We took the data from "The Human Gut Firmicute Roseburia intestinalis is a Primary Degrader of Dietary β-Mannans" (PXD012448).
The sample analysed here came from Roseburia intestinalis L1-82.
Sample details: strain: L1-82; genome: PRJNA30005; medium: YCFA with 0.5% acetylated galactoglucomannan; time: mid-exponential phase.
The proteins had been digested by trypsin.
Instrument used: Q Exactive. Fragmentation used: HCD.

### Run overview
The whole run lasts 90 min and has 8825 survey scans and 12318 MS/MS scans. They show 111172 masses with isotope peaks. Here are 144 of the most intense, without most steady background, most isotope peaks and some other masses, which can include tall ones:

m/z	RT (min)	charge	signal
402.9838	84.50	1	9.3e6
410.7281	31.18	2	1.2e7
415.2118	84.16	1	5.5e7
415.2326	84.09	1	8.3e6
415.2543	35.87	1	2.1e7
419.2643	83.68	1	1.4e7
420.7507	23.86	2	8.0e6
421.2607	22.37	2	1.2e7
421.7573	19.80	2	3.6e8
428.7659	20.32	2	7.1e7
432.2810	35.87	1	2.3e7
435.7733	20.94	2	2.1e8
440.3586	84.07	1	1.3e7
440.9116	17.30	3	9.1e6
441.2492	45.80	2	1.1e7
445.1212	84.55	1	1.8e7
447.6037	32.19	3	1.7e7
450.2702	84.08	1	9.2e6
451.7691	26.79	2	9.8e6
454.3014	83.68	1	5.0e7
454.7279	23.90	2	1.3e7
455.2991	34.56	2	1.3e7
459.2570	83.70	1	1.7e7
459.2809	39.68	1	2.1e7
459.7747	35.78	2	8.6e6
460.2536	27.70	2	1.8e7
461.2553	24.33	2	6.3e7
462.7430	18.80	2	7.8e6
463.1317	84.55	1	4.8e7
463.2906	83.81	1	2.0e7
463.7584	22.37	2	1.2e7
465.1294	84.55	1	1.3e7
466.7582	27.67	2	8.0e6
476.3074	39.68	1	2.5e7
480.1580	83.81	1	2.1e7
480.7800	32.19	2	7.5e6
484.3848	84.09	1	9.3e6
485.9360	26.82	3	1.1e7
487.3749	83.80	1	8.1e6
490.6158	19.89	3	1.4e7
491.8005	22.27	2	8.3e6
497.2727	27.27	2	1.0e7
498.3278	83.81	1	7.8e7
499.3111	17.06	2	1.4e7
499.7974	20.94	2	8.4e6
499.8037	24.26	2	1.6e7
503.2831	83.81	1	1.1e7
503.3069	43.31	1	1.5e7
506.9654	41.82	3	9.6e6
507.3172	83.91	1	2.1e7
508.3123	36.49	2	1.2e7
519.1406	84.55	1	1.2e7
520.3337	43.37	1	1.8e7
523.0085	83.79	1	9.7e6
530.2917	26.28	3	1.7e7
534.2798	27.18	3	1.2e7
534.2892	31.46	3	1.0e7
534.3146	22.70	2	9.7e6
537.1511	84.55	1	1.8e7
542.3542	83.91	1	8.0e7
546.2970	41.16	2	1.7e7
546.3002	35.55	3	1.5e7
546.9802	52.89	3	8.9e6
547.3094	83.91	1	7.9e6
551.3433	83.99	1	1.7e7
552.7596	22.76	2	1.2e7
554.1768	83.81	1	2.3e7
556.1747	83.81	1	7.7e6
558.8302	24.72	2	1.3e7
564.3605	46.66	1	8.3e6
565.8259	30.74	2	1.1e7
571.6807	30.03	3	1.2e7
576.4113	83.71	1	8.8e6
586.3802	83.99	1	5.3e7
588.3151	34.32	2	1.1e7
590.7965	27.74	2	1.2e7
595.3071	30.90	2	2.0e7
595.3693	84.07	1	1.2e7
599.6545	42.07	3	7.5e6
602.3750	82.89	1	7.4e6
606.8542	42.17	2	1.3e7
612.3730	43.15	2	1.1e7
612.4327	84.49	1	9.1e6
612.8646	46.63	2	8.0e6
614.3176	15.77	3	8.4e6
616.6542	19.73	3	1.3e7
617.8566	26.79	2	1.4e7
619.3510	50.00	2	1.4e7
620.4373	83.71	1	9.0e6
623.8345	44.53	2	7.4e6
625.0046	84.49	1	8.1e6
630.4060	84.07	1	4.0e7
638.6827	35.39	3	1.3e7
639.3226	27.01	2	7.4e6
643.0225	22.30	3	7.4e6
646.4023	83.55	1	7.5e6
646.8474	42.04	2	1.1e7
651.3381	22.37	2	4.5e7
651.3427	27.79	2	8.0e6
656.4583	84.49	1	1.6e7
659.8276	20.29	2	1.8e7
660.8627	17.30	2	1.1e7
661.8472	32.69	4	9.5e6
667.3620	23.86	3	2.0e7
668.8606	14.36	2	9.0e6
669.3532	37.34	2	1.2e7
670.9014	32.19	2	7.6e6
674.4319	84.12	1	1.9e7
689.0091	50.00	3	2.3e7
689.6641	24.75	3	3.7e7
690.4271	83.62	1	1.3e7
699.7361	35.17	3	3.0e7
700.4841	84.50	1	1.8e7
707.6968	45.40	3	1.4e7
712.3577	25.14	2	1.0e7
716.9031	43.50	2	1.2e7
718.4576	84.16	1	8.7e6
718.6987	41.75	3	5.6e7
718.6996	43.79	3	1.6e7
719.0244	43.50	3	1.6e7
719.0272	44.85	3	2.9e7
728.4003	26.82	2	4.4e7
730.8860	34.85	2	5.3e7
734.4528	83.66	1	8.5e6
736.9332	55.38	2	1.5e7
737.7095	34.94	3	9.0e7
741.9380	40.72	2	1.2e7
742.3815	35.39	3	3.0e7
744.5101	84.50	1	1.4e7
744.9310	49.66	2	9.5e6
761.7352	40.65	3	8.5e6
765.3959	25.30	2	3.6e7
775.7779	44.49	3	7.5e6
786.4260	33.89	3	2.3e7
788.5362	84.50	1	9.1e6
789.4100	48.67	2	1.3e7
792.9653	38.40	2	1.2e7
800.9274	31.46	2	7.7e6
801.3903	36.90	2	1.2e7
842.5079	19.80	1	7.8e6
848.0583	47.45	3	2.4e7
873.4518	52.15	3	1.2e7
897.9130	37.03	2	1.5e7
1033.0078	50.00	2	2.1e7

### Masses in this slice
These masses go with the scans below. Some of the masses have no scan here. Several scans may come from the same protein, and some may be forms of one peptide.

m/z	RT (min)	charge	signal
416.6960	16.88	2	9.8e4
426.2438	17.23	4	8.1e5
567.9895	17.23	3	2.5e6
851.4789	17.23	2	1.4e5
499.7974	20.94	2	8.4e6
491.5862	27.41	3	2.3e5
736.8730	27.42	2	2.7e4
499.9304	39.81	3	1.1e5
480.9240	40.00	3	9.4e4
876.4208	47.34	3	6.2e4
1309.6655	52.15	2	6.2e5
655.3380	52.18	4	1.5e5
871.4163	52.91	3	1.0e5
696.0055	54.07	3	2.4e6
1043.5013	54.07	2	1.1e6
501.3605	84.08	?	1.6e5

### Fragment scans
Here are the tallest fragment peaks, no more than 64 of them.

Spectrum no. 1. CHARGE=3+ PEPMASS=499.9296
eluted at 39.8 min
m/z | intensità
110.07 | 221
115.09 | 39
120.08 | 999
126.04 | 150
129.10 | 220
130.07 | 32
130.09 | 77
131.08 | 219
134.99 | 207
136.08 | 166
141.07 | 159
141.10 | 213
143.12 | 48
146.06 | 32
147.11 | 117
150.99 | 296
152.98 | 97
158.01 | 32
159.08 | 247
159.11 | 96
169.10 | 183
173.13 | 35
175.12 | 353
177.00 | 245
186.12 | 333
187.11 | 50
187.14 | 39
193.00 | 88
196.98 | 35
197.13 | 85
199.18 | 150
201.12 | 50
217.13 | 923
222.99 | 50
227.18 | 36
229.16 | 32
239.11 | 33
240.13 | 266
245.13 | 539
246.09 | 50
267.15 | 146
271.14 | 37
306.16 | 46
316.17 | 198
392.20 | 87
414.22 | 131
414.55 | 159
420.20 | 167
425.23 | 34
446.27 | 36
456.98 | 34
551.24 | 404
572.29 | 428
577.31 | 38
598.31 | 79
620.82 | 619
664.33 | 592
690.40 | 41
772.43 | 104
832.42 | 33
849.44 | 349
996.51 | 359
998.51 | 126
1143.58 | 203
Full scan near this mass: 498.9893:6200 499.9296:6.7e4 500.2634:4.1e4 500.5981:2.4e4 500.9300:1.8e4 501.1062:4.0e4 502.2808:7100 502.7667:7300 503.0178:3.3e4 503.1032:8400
Putative peptide: ASVPFFK(+57.02)LMNMR - 90%
Source protein: short-chain-enoyl-CoA hydratase (crt, C7G753)
Peak assignments: {"imm F": 120.08, "a2": 131.08, "b2-H2O": 141.07, "b2": 159.08, "int. SV-CO": 159.11, "int. SV-H2O": 169.10, "y1": 175.12, "int. SV": 187.11, "int. VP": 197.13, "int. PF-CO": 217.13, "b3-H2O": 240.13, "int. PF": 245.13, "int. MN": 246.09, "y2": 306.16, "int. PFF": 392.20, "y9+++": 414.22, "y9+++ M+1": 414.55, "y3": 420.20, "y6++": 425.23, "int. FK(+57.02)L": 446.27, "y4": 551.24, "y8++": 572.29, "int. PFFK(+57.02)": 577.31, "y9++": 620.82, "y5": 664.33, "int. PFFK(+57.02)L": 690.40, "y6-NH3": 832.42, "y6": 849.44, "y7": 996.51, "y8": 1143.58}

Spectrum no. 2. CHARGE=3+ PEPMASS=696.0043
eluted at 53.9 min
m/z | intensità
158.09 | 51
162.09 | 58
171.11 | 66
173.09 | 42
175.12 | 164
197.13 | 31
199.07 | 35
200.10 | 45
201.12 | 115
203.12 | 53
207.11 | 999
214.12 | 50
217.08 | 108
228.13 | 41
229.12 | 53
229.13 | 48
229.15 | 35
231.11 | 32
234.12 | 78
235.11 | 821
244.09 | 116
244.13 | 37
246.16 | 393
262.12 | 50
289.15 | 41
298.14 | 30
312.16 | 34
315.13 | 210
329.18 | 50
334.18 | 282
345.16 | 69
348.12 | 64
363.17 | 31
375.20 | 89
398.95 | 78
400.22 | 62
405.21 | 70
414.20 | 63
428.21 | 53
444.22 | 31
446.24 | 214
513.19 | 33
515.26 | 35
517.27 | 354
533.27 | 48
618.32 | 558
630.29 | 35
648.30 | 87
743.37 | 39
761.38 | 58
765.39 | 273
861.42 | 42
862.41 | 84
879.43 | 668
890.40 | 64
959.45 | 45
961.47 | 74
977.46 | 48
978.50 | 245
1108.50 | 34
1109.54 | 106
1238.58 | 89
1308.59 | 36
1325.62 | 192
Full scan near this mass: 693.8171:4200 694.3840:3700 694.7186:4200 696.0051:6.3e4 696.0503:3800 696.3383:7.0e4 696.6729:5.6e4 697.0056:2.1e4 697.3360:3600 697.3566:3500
Putative peptide: SFVAGADISEMVNFTAAEAR - 99%
Source protein: short-chain-enoyl-CoA hydratase (crt, C7G753)
Peak assignments: {"y1-NH3": 158.09, "int. VA": 171.11, "int. TA": 173.09, "y1": 175.12, "int. SE-H2O": 199.07, "int. AGA": 200.10, "int. IS": 201.12, "int. MV-CO": 203.12, "a2": 207.11, "int. VN": 214.12, "int. SE": 217.08, "int. VAG": 228.13, "int. DI": 229.12, "y2-NH3": 229.13, "int. MV": 231.11, "int. NF-CO": 234.12, "b2": 235.11, "int. GAD": 244.09, "int. TAA": 244.13, "y2": 246.16, "int. NF": 262.12, "int. AGAD": 315.13, "b3": 334.18, "int. MVN": 345.16, "int. SEM": 348.12, "int. NFT": 363.17, "y3": 375.20, "b4": 405.21, "b5-H2O": 444.22, "y4": 446.24, "b6-H2O": 515.26, "y5": 517.27, "b6": 533.27, "y6": 618.32, "b7-H2O": 630.29, "b7": 648.30, "b8-H2O": 743.37, "b8": 761.38, "y7": 765.39, "y8-H2O": 861.42, "y8-NH3": 862.41, "y8": 879.43, "b10-H2O": 959.45, "y9-NH3": 961.47, "b10": 977.46, "y9": 978.50, "b11": 1108.50, "y10": 1109.54, "y11": 1238.58, "y12-NH3": 1308.59, "y12": 1325.62}

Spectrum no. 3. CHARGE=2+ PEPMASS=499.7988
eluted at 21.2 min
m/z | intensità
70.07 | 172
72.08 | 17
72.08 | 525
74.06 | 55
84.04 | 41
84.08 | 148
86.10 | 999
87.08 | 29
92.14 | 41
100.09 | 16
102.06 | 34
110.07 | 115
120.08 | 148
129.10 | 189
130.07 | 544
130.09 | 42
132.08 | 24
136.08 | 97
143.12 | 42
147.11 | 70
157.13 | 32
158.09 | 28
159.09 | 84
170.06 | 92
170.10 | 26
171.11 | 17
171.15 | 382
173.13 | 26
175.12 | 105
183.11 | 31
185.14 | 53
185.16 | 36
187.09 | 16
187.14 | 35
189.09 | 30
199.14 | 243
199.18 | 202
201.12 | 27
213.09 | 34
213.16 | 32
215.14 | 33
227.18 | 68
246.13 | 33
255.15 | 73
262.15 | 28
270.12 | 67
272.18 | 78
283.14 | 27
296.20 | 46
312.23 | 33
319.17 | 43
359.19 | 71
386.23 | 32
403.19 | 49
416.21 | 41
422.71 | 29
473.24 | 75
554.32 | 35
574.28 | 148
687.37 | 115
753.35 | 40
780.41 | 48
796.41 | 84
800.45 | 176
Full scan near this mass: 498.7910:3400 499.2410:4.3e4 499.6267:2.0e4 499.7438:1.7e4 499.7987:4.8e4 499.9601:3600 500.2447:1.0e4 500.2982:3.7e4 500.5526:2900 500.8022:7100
Putative peptide: VVILTGGPDK - 99%
Source protein: short-chain-enoyl-CoA hydratase (crt, C7G753)
Peak assignments: {"imm P": 70.07, "imm V": 72.08, "imm T": 74.06, "imm K-NH3": 84.08, "imm L/I": 86.10, "y1-H2O": 129.10, "y1-NH3": 130.09, "y1": 147.11, "a2": 171.15, "int. VI-CO": 185.16, "int. LT-CO": 187.14, "b2": 199.14, "int. IL-CO": 199.18, "int. PD": 213.09, "int. VI": 213.16, "int. LT": 215.14, "int. IL": 227.18, "b3": 312.23, "y3": 359.19, "y4": 416.21, "y5": 473.24, "y6": 574.28, "y7": 687.37, "y8": 800.45}

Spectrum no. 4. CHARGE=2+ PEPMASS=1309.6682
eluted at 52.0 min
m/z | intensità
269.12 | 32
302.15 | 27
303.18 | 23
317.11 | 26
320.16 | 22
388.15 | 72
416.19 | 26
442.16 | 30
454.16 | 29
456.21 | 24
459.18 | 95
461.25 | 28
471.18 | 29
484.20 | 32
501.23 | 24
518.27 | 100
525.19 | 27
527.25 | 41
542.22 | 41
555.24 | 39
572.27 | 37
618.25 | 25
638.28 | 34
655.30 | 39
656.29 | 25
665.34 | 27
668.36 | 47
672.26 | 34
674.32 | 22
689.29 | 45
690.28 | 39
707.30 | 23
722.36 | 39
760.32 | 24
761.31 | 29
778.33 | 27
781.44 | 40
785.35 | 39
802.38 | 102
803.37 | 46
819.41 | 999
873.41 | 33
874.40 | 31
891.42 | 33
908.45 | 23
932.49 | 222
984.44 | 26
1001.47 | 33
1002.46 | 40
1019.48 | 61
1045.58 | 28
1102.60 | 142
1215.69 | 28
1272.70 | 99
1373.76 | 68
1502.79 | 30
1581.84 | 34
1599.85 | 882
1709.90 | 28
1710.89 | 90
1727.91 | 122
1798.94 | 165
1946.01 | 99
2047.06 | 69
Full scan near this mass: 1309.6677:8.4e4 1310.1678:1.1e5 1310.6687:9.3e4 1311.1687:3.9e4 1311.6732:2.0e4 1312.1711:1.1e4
Putative peptide: IASDNATFAQPETGLGIIPGFGGTQR - 99%
Source protein: short-chain-enoyl-CoA hydratase (crt, C7G753)
Peak assignments: {"int. PGF": 302.15, "y2": 303.18, "int. SDN": 317.11, "int. ATF": 320.16, "int. ASDN": 388.15, "int. PGFGG": 416.19, "int. QPET": 456.21, "y4": 461.25, "b5-NH3": 484.20, "b5": 501.23, "y5": 518.27, "b6-NH3": 555.24, "b6": 572.27, "b7-H2O": 655.30, "b7-NH3": 656.29, "y6": 665.34, "y7": 722.36, "y8": 819.41, "b9-H2O": 873.41, "b9-NH3": 874.40, "b9": 891.42, "y9": 932.49, "b10-H2O": 1001.47, "b10-NH3": 1002.46, "b10": 1019.48, "y10": 1045.58, "y11": 1102.60, "y12": 1215.69, "y13": 1272.70, "y14": 1373.76, "y15": 1502.79, "y16-H2O": 1581.84, "y16": 1599.85, "y17-H2O": 1709.90, "y17-NH3": 1710.89, "y17": 1727.91, "y18": 1798.94, "y19": 1946.01, "y20": 2047.06}

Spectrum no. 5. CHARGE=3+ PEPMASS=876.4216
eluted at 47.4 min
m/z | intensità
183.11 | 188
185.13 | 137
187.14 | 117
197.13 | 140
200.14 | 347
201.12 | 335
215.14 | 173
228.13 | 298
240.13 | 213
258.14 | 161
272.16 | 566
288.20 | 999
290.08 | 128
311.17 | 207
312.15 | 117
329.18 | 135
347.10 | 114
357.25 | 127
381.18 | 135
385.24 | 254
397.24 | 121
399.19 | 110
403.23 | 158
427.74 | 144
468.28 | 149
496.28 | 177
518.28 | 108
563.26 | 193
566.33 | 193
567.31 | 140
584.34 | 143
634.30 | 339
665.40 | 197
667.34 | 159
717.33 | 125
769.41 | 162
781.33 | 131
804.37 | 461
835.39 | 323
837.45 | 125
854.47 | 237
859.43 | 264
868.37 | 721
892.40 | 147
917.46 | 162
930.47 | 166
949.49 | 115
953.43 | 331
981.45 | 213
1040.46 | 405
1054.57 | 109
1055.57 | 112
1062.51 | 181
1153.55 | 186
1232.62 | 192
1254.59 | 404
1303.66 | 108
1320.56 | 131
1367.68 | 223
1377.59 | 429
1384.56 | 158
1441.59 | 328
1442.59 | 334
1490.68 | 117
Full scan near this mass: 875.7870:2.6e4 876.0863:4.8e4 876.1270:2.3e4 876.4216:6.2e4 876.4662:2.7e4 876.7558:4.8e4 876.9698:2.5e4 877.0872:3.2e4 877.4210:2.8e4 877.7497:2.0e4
Putative peptide: QVTIAAVNGFALGGGC(+57.02)EISM(+15.99)AC(+57.02)DIR selected as M+1 - 99%
Source protein: short-chain-enoyl-CoA hydratase (crt, C7G753)
Peak assignments: {"int. VT-H2O": 183.11, "int. IA": 185.13, "int. TI-CO": 187.14, "int. TI-H2O": 197.13, "a2": 200.14, "int. VT": 201.12, "int. TI": 215.14, "b2": 228.13, "y2": 288.20, "int. C(+57.02)E": 290.08, "b3-H2O": 311.17, "b3-NH3": 312.15, "b3": 329.18, "int. GC(+57.02)E": 347.10, "int. VTIA": 385.24, "y3": 403.23, "b5-NH3": 496.28, "y4": 563.26, "b6-H2O": 566.33, "b6-NH3": 567.31, "b6": 584.34, "y5": 634.30, "b7-H2O": 665.40, "y6-CH4SO": 717.33, "y6": 781.33, "y7-CH4SO": 804.37, "b9-NH3": 837.45, "b9": 854.47, "y7": 868.37, "y8-CH4SO": 917.46, "y8": 981.45, "b11-H2O": 1054.57, "b11-H2O M+1": 1055.57, "y12-CH4SO": 1320.56, "y13-CH4SO": 1377.59, "y12": 1384.56, "y13": 1441.59, "y13 M+1": 1442.59, "y14-CH4SO": 1490.68}

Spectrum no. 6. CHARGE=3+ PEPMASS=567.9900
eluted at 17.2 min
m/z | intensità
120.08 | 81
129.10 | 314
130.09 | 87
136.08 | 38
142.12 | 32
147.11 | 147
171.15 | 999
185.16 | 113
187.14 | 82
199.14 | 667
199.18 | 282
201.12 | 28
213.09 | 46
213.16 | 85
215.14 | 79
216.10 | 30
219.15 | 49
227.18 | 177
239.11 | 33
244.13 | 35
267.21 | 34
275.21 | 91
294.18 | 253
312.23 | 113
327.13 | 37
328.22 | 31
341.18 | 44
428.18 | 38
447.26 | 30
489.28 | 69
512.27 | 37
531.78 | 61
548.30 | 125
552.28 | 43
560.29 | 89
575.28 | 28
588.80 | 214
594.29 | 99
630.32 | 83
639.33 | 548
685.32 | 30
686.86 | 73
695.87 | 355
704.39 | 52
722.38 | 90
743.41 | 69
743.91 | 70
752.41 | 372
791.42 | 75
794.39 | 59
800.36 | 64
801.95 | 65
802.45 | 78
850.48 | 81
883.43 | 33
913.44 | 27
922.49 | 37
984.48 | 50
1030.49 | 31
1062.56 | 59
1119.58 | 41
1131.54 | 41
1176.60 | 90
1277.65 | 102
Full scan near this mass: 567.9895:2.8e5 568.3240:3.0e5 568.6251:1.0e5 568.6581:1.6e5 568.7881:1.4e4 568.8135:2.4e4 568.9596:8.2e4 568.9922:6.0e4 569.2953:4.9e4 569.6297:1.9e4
Against scan 3, this peptide measures about 703.37 Da heavier. Shared peaks include that scan's b2, b3 and y1. Moved by the same mass: scan 3's y3 to 1062.56 (y9 here), y4 to 1119.58 (y10 here), y5 to 1176.60 (y11 here), y6 to 1277.65 (y12 here).
Putative peptide: VVILTGGPDKKGNEFK - 99%
Source protein: short-chain-enoyl-CoA hydratase (crt, C7G753)
Peak assignments: {"imm F": 120.08, "y1-H2O": 129.10, "y1-NH3": 130.09, "y1": 147.11, "a2": 171.15, "int. VI-CO": 185.16, "int. LT-CO": 187.14, "b2": 199.14, "int. IL-CO": 199.18, "int. PD": 213.09, "int. VI": 213.16, "int. LT": 215.14, "int. TGG": 216.10, "int. IL": 227.18, "int. DK": 244.13, "y2": 294.18, "b3": 312.23, "int. GGPD": 327.13, "int. ILT": 328.22, "int. PDK": 341.18, "y9++": 531.78, "y10++": 560.29, "y11++": 588.80, "y5": 594.29, "y12-H2O++": 630.32, "y12++": 639.33, "y13-H2O++": 686.86, "y13++": 695.87, "y6": 722.38, "y14-H2O++": 743.41, "y14-H2O++ M+1": 743.91, "y14++": 752.41, "y15++": 801.95, "y15++ M+1": 802.45, "y7": 850.48, "y9": 1062.56, "y10": 1119.58, "y11": 1176.60, "y12": 1277.65}

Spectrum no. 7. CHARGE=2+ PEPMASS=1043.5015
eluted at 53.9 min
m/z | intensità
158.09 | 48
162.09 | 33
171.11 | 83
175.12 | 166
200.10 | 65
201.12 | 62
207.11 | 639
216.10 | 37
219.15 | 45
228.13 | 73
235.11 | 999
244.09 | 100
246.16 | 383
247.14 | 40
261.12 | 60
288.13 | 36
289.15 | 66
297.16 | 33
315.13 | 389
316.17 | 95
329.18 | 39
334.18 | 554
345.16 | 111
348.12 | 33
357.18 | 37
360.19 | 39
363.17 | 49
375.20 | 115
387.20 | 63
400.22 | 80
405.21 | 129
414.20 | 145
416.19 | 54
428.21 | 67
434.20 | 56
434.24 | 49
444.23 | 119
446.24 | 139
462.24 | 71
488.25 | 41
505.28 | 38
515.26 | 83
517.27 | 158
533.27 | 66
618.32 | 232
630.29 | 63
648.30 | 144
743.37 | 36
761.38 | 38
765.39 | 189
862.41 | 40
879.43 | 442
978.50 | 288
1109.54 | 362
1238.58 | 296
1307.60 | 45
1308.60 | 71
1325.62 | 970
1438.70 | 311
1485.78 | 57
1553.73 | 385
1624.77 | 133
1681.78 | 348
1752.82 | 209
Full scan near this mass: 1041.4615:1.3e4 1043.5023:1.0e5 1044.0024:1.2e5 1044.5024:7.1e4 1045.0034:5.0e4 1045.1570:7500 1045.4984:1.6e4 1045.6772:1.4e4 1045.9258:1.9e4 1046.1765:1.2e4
The same neutral mass as scan 2, at another charge and at about the same time. Recurring here: that scan's y5, y6, y7, y8, y9, y10, y11 and y12.
Putative peptide: SFVAGADISEMVNFTAAEAR - 99%
Source protein: short-chain-enoyl-CoA hydratase (crt, C7G753)
Peak assignments: {"y1-NH3": 158.09, "int. VA": 171.11, "y1": 175.12, "int. AGA": 200.10, "int. IS": 201.12, "a2": 207.11, "int. FV-CO": 219.15, "int. VAG": 228.13, "b2": 235.11, "int. GAD": 244.09, "y2": 246.16, "int. FV": 247.14, "int. AGAD": 315.13, "b3-H2O": 316.17, "b3": 334.18, "int. MVN": 345.16, "int. SEM": 348.12, "int. GADI": 357.18, "int. NFT": 363.17, "y3": 375.20, "b4-H2O": 387.20, "b4": 405.21, "int. NFTA": 434.20, "a5": 434.24, "b5-H2O": 444.23, "y4": 446.24, "b5": 462.24, "a6": 505.28, "b6-H2O": 515.26, "y5": 517.27, "b6": 533.27, "y6": 618.32, "b7-H2O": 630.29, "b7": 648.30, "b8-H2O": 743.37, "b8": 761.38, "y7": 765.39, "y8-NH3": 862.41, "y8": 879.43, "y9": 978.50, "y10": 1109.54, "y11": 1238.58, "y12-H2O": 1307.60, "y12-NH3": 1308.60, "y12": 1325.62, "y13": 1438.70, "y14": 1553.73, "y15": 1624.77, "y16": 1681.78, "y17": 1752.82}

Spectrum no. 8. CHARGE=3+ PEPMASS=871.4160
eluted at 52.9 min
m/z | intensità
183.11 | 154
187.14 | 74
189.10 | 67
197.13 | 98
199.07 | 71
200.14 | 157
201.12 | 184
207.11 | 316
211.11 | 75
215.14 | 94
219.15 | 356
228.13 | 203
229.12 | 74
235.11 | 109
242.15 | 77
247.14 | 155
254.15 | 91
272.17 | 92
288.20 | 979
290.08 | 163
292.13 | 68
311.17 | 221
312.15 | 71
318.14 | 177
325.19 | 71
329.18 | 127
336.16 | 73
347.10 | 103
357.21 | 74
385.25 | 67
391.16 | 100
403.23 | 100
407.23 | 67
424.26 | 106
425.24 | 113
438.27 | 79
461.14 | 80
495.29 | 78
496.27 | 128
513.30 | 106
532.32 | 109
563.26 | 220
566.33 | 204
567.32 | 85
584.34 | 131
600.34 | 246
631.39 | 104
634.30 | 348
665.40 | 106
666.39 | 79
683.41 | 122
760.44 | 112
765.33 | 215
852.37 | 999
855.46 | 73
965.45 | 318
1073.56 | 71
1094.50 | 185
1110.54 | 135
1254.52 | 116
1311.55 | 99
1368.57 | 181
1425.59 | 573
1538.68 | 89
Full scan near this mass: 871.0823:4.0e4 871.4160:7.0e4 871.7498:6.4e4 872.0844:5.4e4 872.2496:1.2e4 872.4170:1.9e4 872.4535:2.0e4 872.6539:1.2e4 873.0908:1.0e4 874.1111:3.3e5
Putative peptide: QVTIAAVN(+0.98)GFALGGGC(+57.02)EISMAC(+57.02)DIR selected as M+1 - 90%
Source protein: short-chain-enoyl-CoA hydratase (crt, C7G753)
Peak assignments: {"int. VT-H2O": 183.11, "int. TI-CO": 187.14, "int. TI-H2O": 197.13, "a2": 200.14, "int. VT": 201.12, "b2-NH3": 211.11, "int. TI": 215.14, "b2": 228.13, "int. DI": 229.12, "int. AAV": 242.15, "y2": 288.20, "int. C(+57.02)E": 290.08, "b3-H2O": 311.17, "b3-NH3": 312.15, "b3": 329.18, "int. GC(+57.02)E": 347.10, "int. TIAA": 357.21, "int. N(+0.98)GFA": 391.16, "y3": 403.23, "b4-H2O": 424.26, "b4-NH3": 425.24, "b5-H2O": 495.29, "b5-NH3": 496.27, "b5": 513.30, "y4": 563.26, "b6-H2O": 566.33, "b6-NH3": 567.32, "b6": 584.34, "y5": 634.30, "b7-H2O": 665.40, "b7": 683.41, "y6": 765.33, "y7": 852.37, "b9": 855.46, "y8": 965.45, "b11": 1073.56, "y9": 1094.50, "y10": 1254.52, "y11": 1311.55, "y12": 1368.57, "y13": 1425.59, "y14": 1538.68}

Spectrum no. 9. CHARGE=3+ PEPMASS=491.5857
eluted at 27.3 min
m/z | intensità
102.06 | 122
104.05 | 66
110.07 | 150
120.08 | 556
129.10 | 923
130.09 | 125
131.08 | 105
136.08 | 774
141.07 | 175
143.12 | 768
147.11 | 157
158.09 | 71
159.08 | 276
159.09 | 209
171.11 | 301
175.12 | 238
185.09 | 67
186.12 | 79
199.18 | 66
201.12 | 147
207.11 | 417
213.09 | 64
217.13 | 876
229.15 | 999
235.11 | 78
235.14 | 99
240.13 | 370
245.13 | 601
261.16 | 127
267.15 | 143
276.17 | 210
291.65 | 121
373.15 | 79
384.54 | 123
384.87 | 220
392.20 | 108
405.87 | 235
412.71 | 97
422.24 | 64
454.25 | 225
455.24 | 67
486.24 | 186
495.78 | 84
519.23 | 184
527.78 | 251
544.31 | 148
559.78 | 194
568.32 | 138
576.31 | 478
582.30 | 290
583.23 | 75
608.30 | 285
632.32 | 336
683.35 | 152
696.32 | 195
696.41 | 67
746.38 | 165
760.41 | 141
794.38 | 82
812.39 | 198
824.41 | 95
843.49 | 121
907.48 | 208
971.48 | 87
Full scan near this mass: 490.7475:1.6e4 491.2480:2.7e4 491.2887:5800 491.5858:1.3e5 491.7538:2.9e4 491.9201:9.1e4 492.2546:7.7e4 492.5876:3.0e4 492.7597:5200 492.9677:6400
Against scan 1, this peptide measures about 25.03 Da lighter. Recurring here: scan 1's b2 and y1. Shifted by that mass, divided by the ion's charge: scan 1's y6 to 824.41, y6++ to 412.71, y7 to 971.48, y8++ to 559.78, y9++ to 608.30.
Putative peptide: ASVPFFKLM(+15.99)NM(+15.99)R - 99%
Source protein: short-chain-enoyl-CoA hydratase (crt, C7G753)
Peak assignments: {"imm M": 104.05, "imm F": 120.08, "a2": 131.08, "b2-H2O": 141.07, "y1-NH3": 158.09, "b2": 159.08, "y1": 175.12, "b3-H2O": 240.13, "int. PFF": 392.20, "y9+++": 405.87, "y6++": 412.71, "y7-CH4SO++": 454.25, "y7++": 486.24, "y4-CH4SO": 519.23, "y8-CH4SO++": 527.78, "y8++": 559.78, "b10++": 576.31, "y4": 583.23, "y9++": 608.30, "y5-CH4SO": 632.32, "y5": 696.32, "y6-CH4SO": 760.41, "y6": 824.41, "y7-CH4SO": 907.48, "y7": 971.48}

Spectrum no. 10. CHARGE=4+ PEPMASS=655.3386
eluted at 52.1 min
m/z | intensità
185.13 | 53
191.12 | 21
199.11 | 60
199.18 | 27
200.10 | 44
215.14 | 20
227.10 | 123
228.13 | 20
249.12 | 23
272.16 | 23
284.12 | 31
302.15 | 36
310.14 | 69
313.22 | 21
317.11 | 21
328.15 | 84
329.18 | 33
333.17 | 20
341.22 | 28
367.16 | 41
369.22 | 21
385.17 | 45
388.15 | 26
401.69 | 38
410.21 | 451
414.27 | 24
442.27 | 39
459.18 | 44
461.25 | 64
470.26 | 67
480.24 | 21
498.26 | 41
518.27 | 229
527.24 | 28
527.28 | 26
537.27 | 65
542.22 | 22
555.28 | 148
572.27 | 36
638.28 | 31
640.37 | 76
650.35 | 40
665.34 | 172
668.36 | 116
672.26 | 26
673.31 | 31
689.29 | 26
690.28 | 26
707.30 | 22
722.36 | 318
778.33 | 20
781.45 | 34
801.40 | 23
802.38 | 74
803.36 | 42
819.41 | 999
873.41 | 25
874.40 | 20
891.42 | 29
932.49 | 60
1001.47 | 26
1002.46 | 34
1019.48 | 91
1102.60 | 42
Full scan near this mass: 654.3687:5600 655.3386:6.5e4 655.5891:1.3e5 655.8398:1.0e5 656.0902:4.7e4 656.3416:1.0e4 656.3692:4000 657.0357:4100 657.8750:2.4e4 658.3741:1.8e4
Same neutral mass as scan 4, in a different charge state and at about the same time. Shared peaks include that scan's b10, y4, y5, y6, y7, y8, y9 and y11.
Putative peptide: IASDNATFAQPETGLGIIPGFGGTQR - 99%
Source protein: short-chain-enoyl-CoA hydratase (crt, C7G753)
Peak assignments: {"b2": 185.13, "int. PE-CO": 199.11, "int. AQ": 200.10, "int. PE": 227.10, "int. GLG": 228.13, "int. TF": 249.12, "b3": 272.16, "int. PGF": 302.15, "int. PET-H2O": 310.14, "int. SDN": 317.11, "int. PET": 328.15, "int. TGLG": 329.18, "y6++": 333.17, "int. GLGI": 341.22, "int. PETG": 385.17, "int. ASDN": 388.15, "y8++": 410.21, "y4": 461.25, "int. PETGL": 498.26, "y5": 518.27, "int. PETGLG": 555.28, "b6": 572.27, "y6": 665.34, "b7": 673.31, "y7": 722.36, "y8-H2O": 801.40, "b8-H2O": 802.38, "b8-NH3": 803.36, "y8": 819.41, "b9-H2O": 873.41, "b9-NH3": 874.40, "b9": 891.42, "y9": 932.49, "b10-H2O": 1001.47, "b10-NH3": 1002.46, "b10": 1019.48, "y11": 1102.60}

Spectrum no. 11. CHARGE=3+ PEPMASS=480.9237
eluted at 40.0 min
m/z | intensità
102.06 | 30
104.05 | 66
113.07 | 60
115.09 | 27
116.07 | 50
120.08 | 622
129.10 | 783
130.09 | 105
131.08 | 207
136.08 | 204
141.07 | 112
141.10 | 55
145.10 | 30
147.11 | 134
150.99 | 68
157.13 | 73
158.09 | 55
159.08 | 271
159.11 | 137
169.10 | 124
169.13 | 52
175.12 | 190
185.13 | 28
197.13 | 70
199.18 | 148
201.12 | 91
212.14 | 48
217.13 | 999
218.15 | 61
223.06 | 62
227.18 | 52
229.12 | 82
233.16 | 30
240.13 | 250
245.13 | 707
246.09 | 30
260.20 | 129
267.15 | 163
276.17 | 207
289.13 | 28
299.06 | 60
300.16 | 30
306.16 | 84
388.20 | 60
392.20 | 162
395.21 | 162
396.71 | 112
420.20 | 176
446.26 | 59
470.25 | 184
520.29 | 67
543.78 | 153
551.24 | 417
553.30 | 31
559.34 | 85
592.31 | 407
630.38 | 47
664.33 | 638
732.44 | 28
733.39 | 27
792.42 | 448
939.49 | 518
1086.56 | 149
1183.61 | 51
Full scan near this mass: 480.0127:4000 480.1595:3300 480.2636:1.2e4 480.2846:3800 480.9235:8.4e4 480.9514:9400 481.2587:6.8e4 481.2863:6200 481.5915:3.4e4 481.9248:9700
Against scan 1, the neutral mass is about 57.02 Da lighter. The peaks in common include that scan's b2, y1, y2, y3, y4 and y5. Shifted by that mass, divided by the ion's charge: that scan's y6 to 792.42, y6++ to 396.71, y7 to 939.49, y8 to 1086.56, y8++ to 543.78.
Putative peptide: ASVPFFKLMNMR - 99%
Source protein: short-chain-enoyl-CoA hydratase (crt, C7G753)
Peak assignments: {"imm M": 104.05, "imm F": 120.08, "a2": 131.08, "b2-H2O": 141.07, "y1-NH3": 158.09, "b2": 159.08, "int. VP-CO": 169.13, "y1": 175.12, "int. VP": 197.13, "int. PF-CO": 217.13, "b3-H2O": 240.13, "int. PF": 245.13, "int. MN": 246.09, "int. FK": 276.17, "y2-NH3": 289.13, "y2": 306.16, "y6-NH3++": 388.20, "int. PFF": 392.20, "y9+++": 395.21, "y6++": 396.71, "y3": 420.20, "y7++": 470.25, "int. PFFK": 520.29, "y8++": 543.78, "y4": 551.24, "y9++": 592.31, "y5": 664.33, "y6": 792.42, "y7": 939.49, "y8": 1086.56, "y9": 1183.61}

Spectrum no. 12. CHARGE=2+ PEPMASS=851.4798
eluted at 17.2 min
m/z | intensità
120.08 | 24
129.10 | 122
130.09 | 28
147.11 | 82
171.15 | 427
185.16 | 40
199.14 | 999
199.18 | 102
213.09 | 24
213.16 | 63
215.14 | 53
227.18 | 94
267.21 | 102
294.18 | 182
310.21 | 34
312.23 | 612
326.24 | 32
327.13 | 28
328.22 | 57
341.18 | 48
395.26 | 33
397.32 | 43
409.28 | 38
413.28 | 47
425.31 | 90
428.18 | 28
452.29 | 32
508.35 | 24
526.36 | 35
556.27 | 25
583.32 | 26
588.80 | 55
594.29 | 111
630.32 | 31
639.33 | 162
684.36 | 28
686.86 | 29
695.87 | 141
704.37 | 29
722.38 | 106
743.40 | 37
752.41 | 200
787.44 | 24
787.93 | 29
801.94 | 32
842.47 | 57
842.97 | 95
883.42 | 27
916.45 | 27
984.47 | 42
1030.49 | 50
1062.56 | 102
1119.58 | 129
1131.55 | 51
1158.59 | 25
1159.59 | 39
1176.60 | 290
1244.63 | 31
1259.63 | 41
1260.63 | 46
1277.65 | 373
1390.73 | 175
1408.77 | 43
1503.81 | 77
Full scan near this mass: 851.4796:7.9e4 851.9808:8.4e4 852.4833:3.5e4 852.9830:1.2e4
The same neutral mass as scan 6, at another charge and at about the same time. Recurring here: scan 6's y10, y11, y11++, y12, y12++, y13++, y14++ and y15++.
Putative peptide: VVILTGGPDKKGNEFK - 99%
Source protein: short-chain-enoyl-CoA hydratase (crt, C7G753)
Peak assignments: {"imm F": 120.08, "y1-H2O": 129.10, "y1-NH3": 130.09, "y1": 147.11, "a2": 171.15, "int. VI-CO": 185.16, "b2": 199.14, "int. IL-CO": 199.18, "int. PD": 213.09, "int. VI": 213.16, "int. LT": 215.14, "int. IL": 227.18, "y2": 294.18, "int. ILT-H2O": 310.21, "b3": 312.23, "int. VIL": 326.24, "int. GGPD": 327.13, "int. ILT": 328.22, "int. PDK": 341.18, "a4": 397.32, "b4": 425.31, "b5-H2O": 508.35, "b5": 526.36, "y11++": 588.80, "y5": 594.29, "y12-H2O++": 630.32, "y12++": 639.33, "y13-H2O++": 686.86, "y13++": 695.87, "y6-H2O": 704.37, "y6": 722.38, "y14-H2O++": 743.40, "y14++": 752.41, "y15++": 801.94, "p-H2O++": 842.47, "p-NH3++": 842.97, "y9": 1062.56, "y10": 1119.58, "y11-H2O": 1158.59, "y11": 1176.60, "y12-H2O": 1259.63, "y12-NH3": 1260.63, "y12": 1277.65, "y13": 1390.73, "b14": 1408.77, "y14": 1503.81}

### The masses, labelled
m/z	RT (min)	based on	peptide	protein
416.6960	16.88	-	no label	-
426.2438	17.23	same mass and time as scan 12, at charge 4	VVILTGGPDKKGNEFK	crt
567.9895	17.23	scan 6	VVILTGGPDKKGNEFK	crt
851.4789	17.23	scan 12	VVILTGGPDKKGNEFK	crt
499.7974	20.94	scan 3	VVILTGGPDK	crt
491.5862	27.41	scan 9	ASVPFFKLM(+15.99)NM(+15.99)R	crt
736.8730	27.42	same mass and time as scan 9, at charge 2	ASVPFFKLM(+15.99)NM(+15.99)R	crt
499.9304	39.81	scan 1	ASVPFFK(+57.02)LMNMR	crt
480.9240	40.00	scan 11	ASVPFFKLMNMR	crt
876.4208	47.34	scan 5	QVTIAAVNGFALGGGC(+57.02)EISM(+15.99)AC(+57.02)DIR selected as M+1	crt
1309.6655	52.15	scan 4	IASDNATFAQPETGLGIIPGFGGTQR	crt
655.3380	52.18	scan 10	IASDNATFAQPETGLGIIPGFGGTQR	crt
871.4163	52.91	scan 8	QVTIAAVN(+0.98)GFALGGGC(+57.02)EISMAC(+57.02)DIR selected as M+1	crt
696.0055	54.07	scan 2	SFVAGADISEMVNFTAAEAR	crt
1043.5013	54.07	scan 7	SFVAGADISEMVNFTAAEAR	crt
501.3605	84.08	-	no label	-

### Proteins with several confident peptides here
- Scans 1, 2, 3, 4, 5, 6, 7, 8, 9, 10, 11 and 12: 6 peptides of short-chain-enoyl-CoA hydratase (crt, C7G753). These scans cover residues 52-87 and 93-155 of its 267 residues.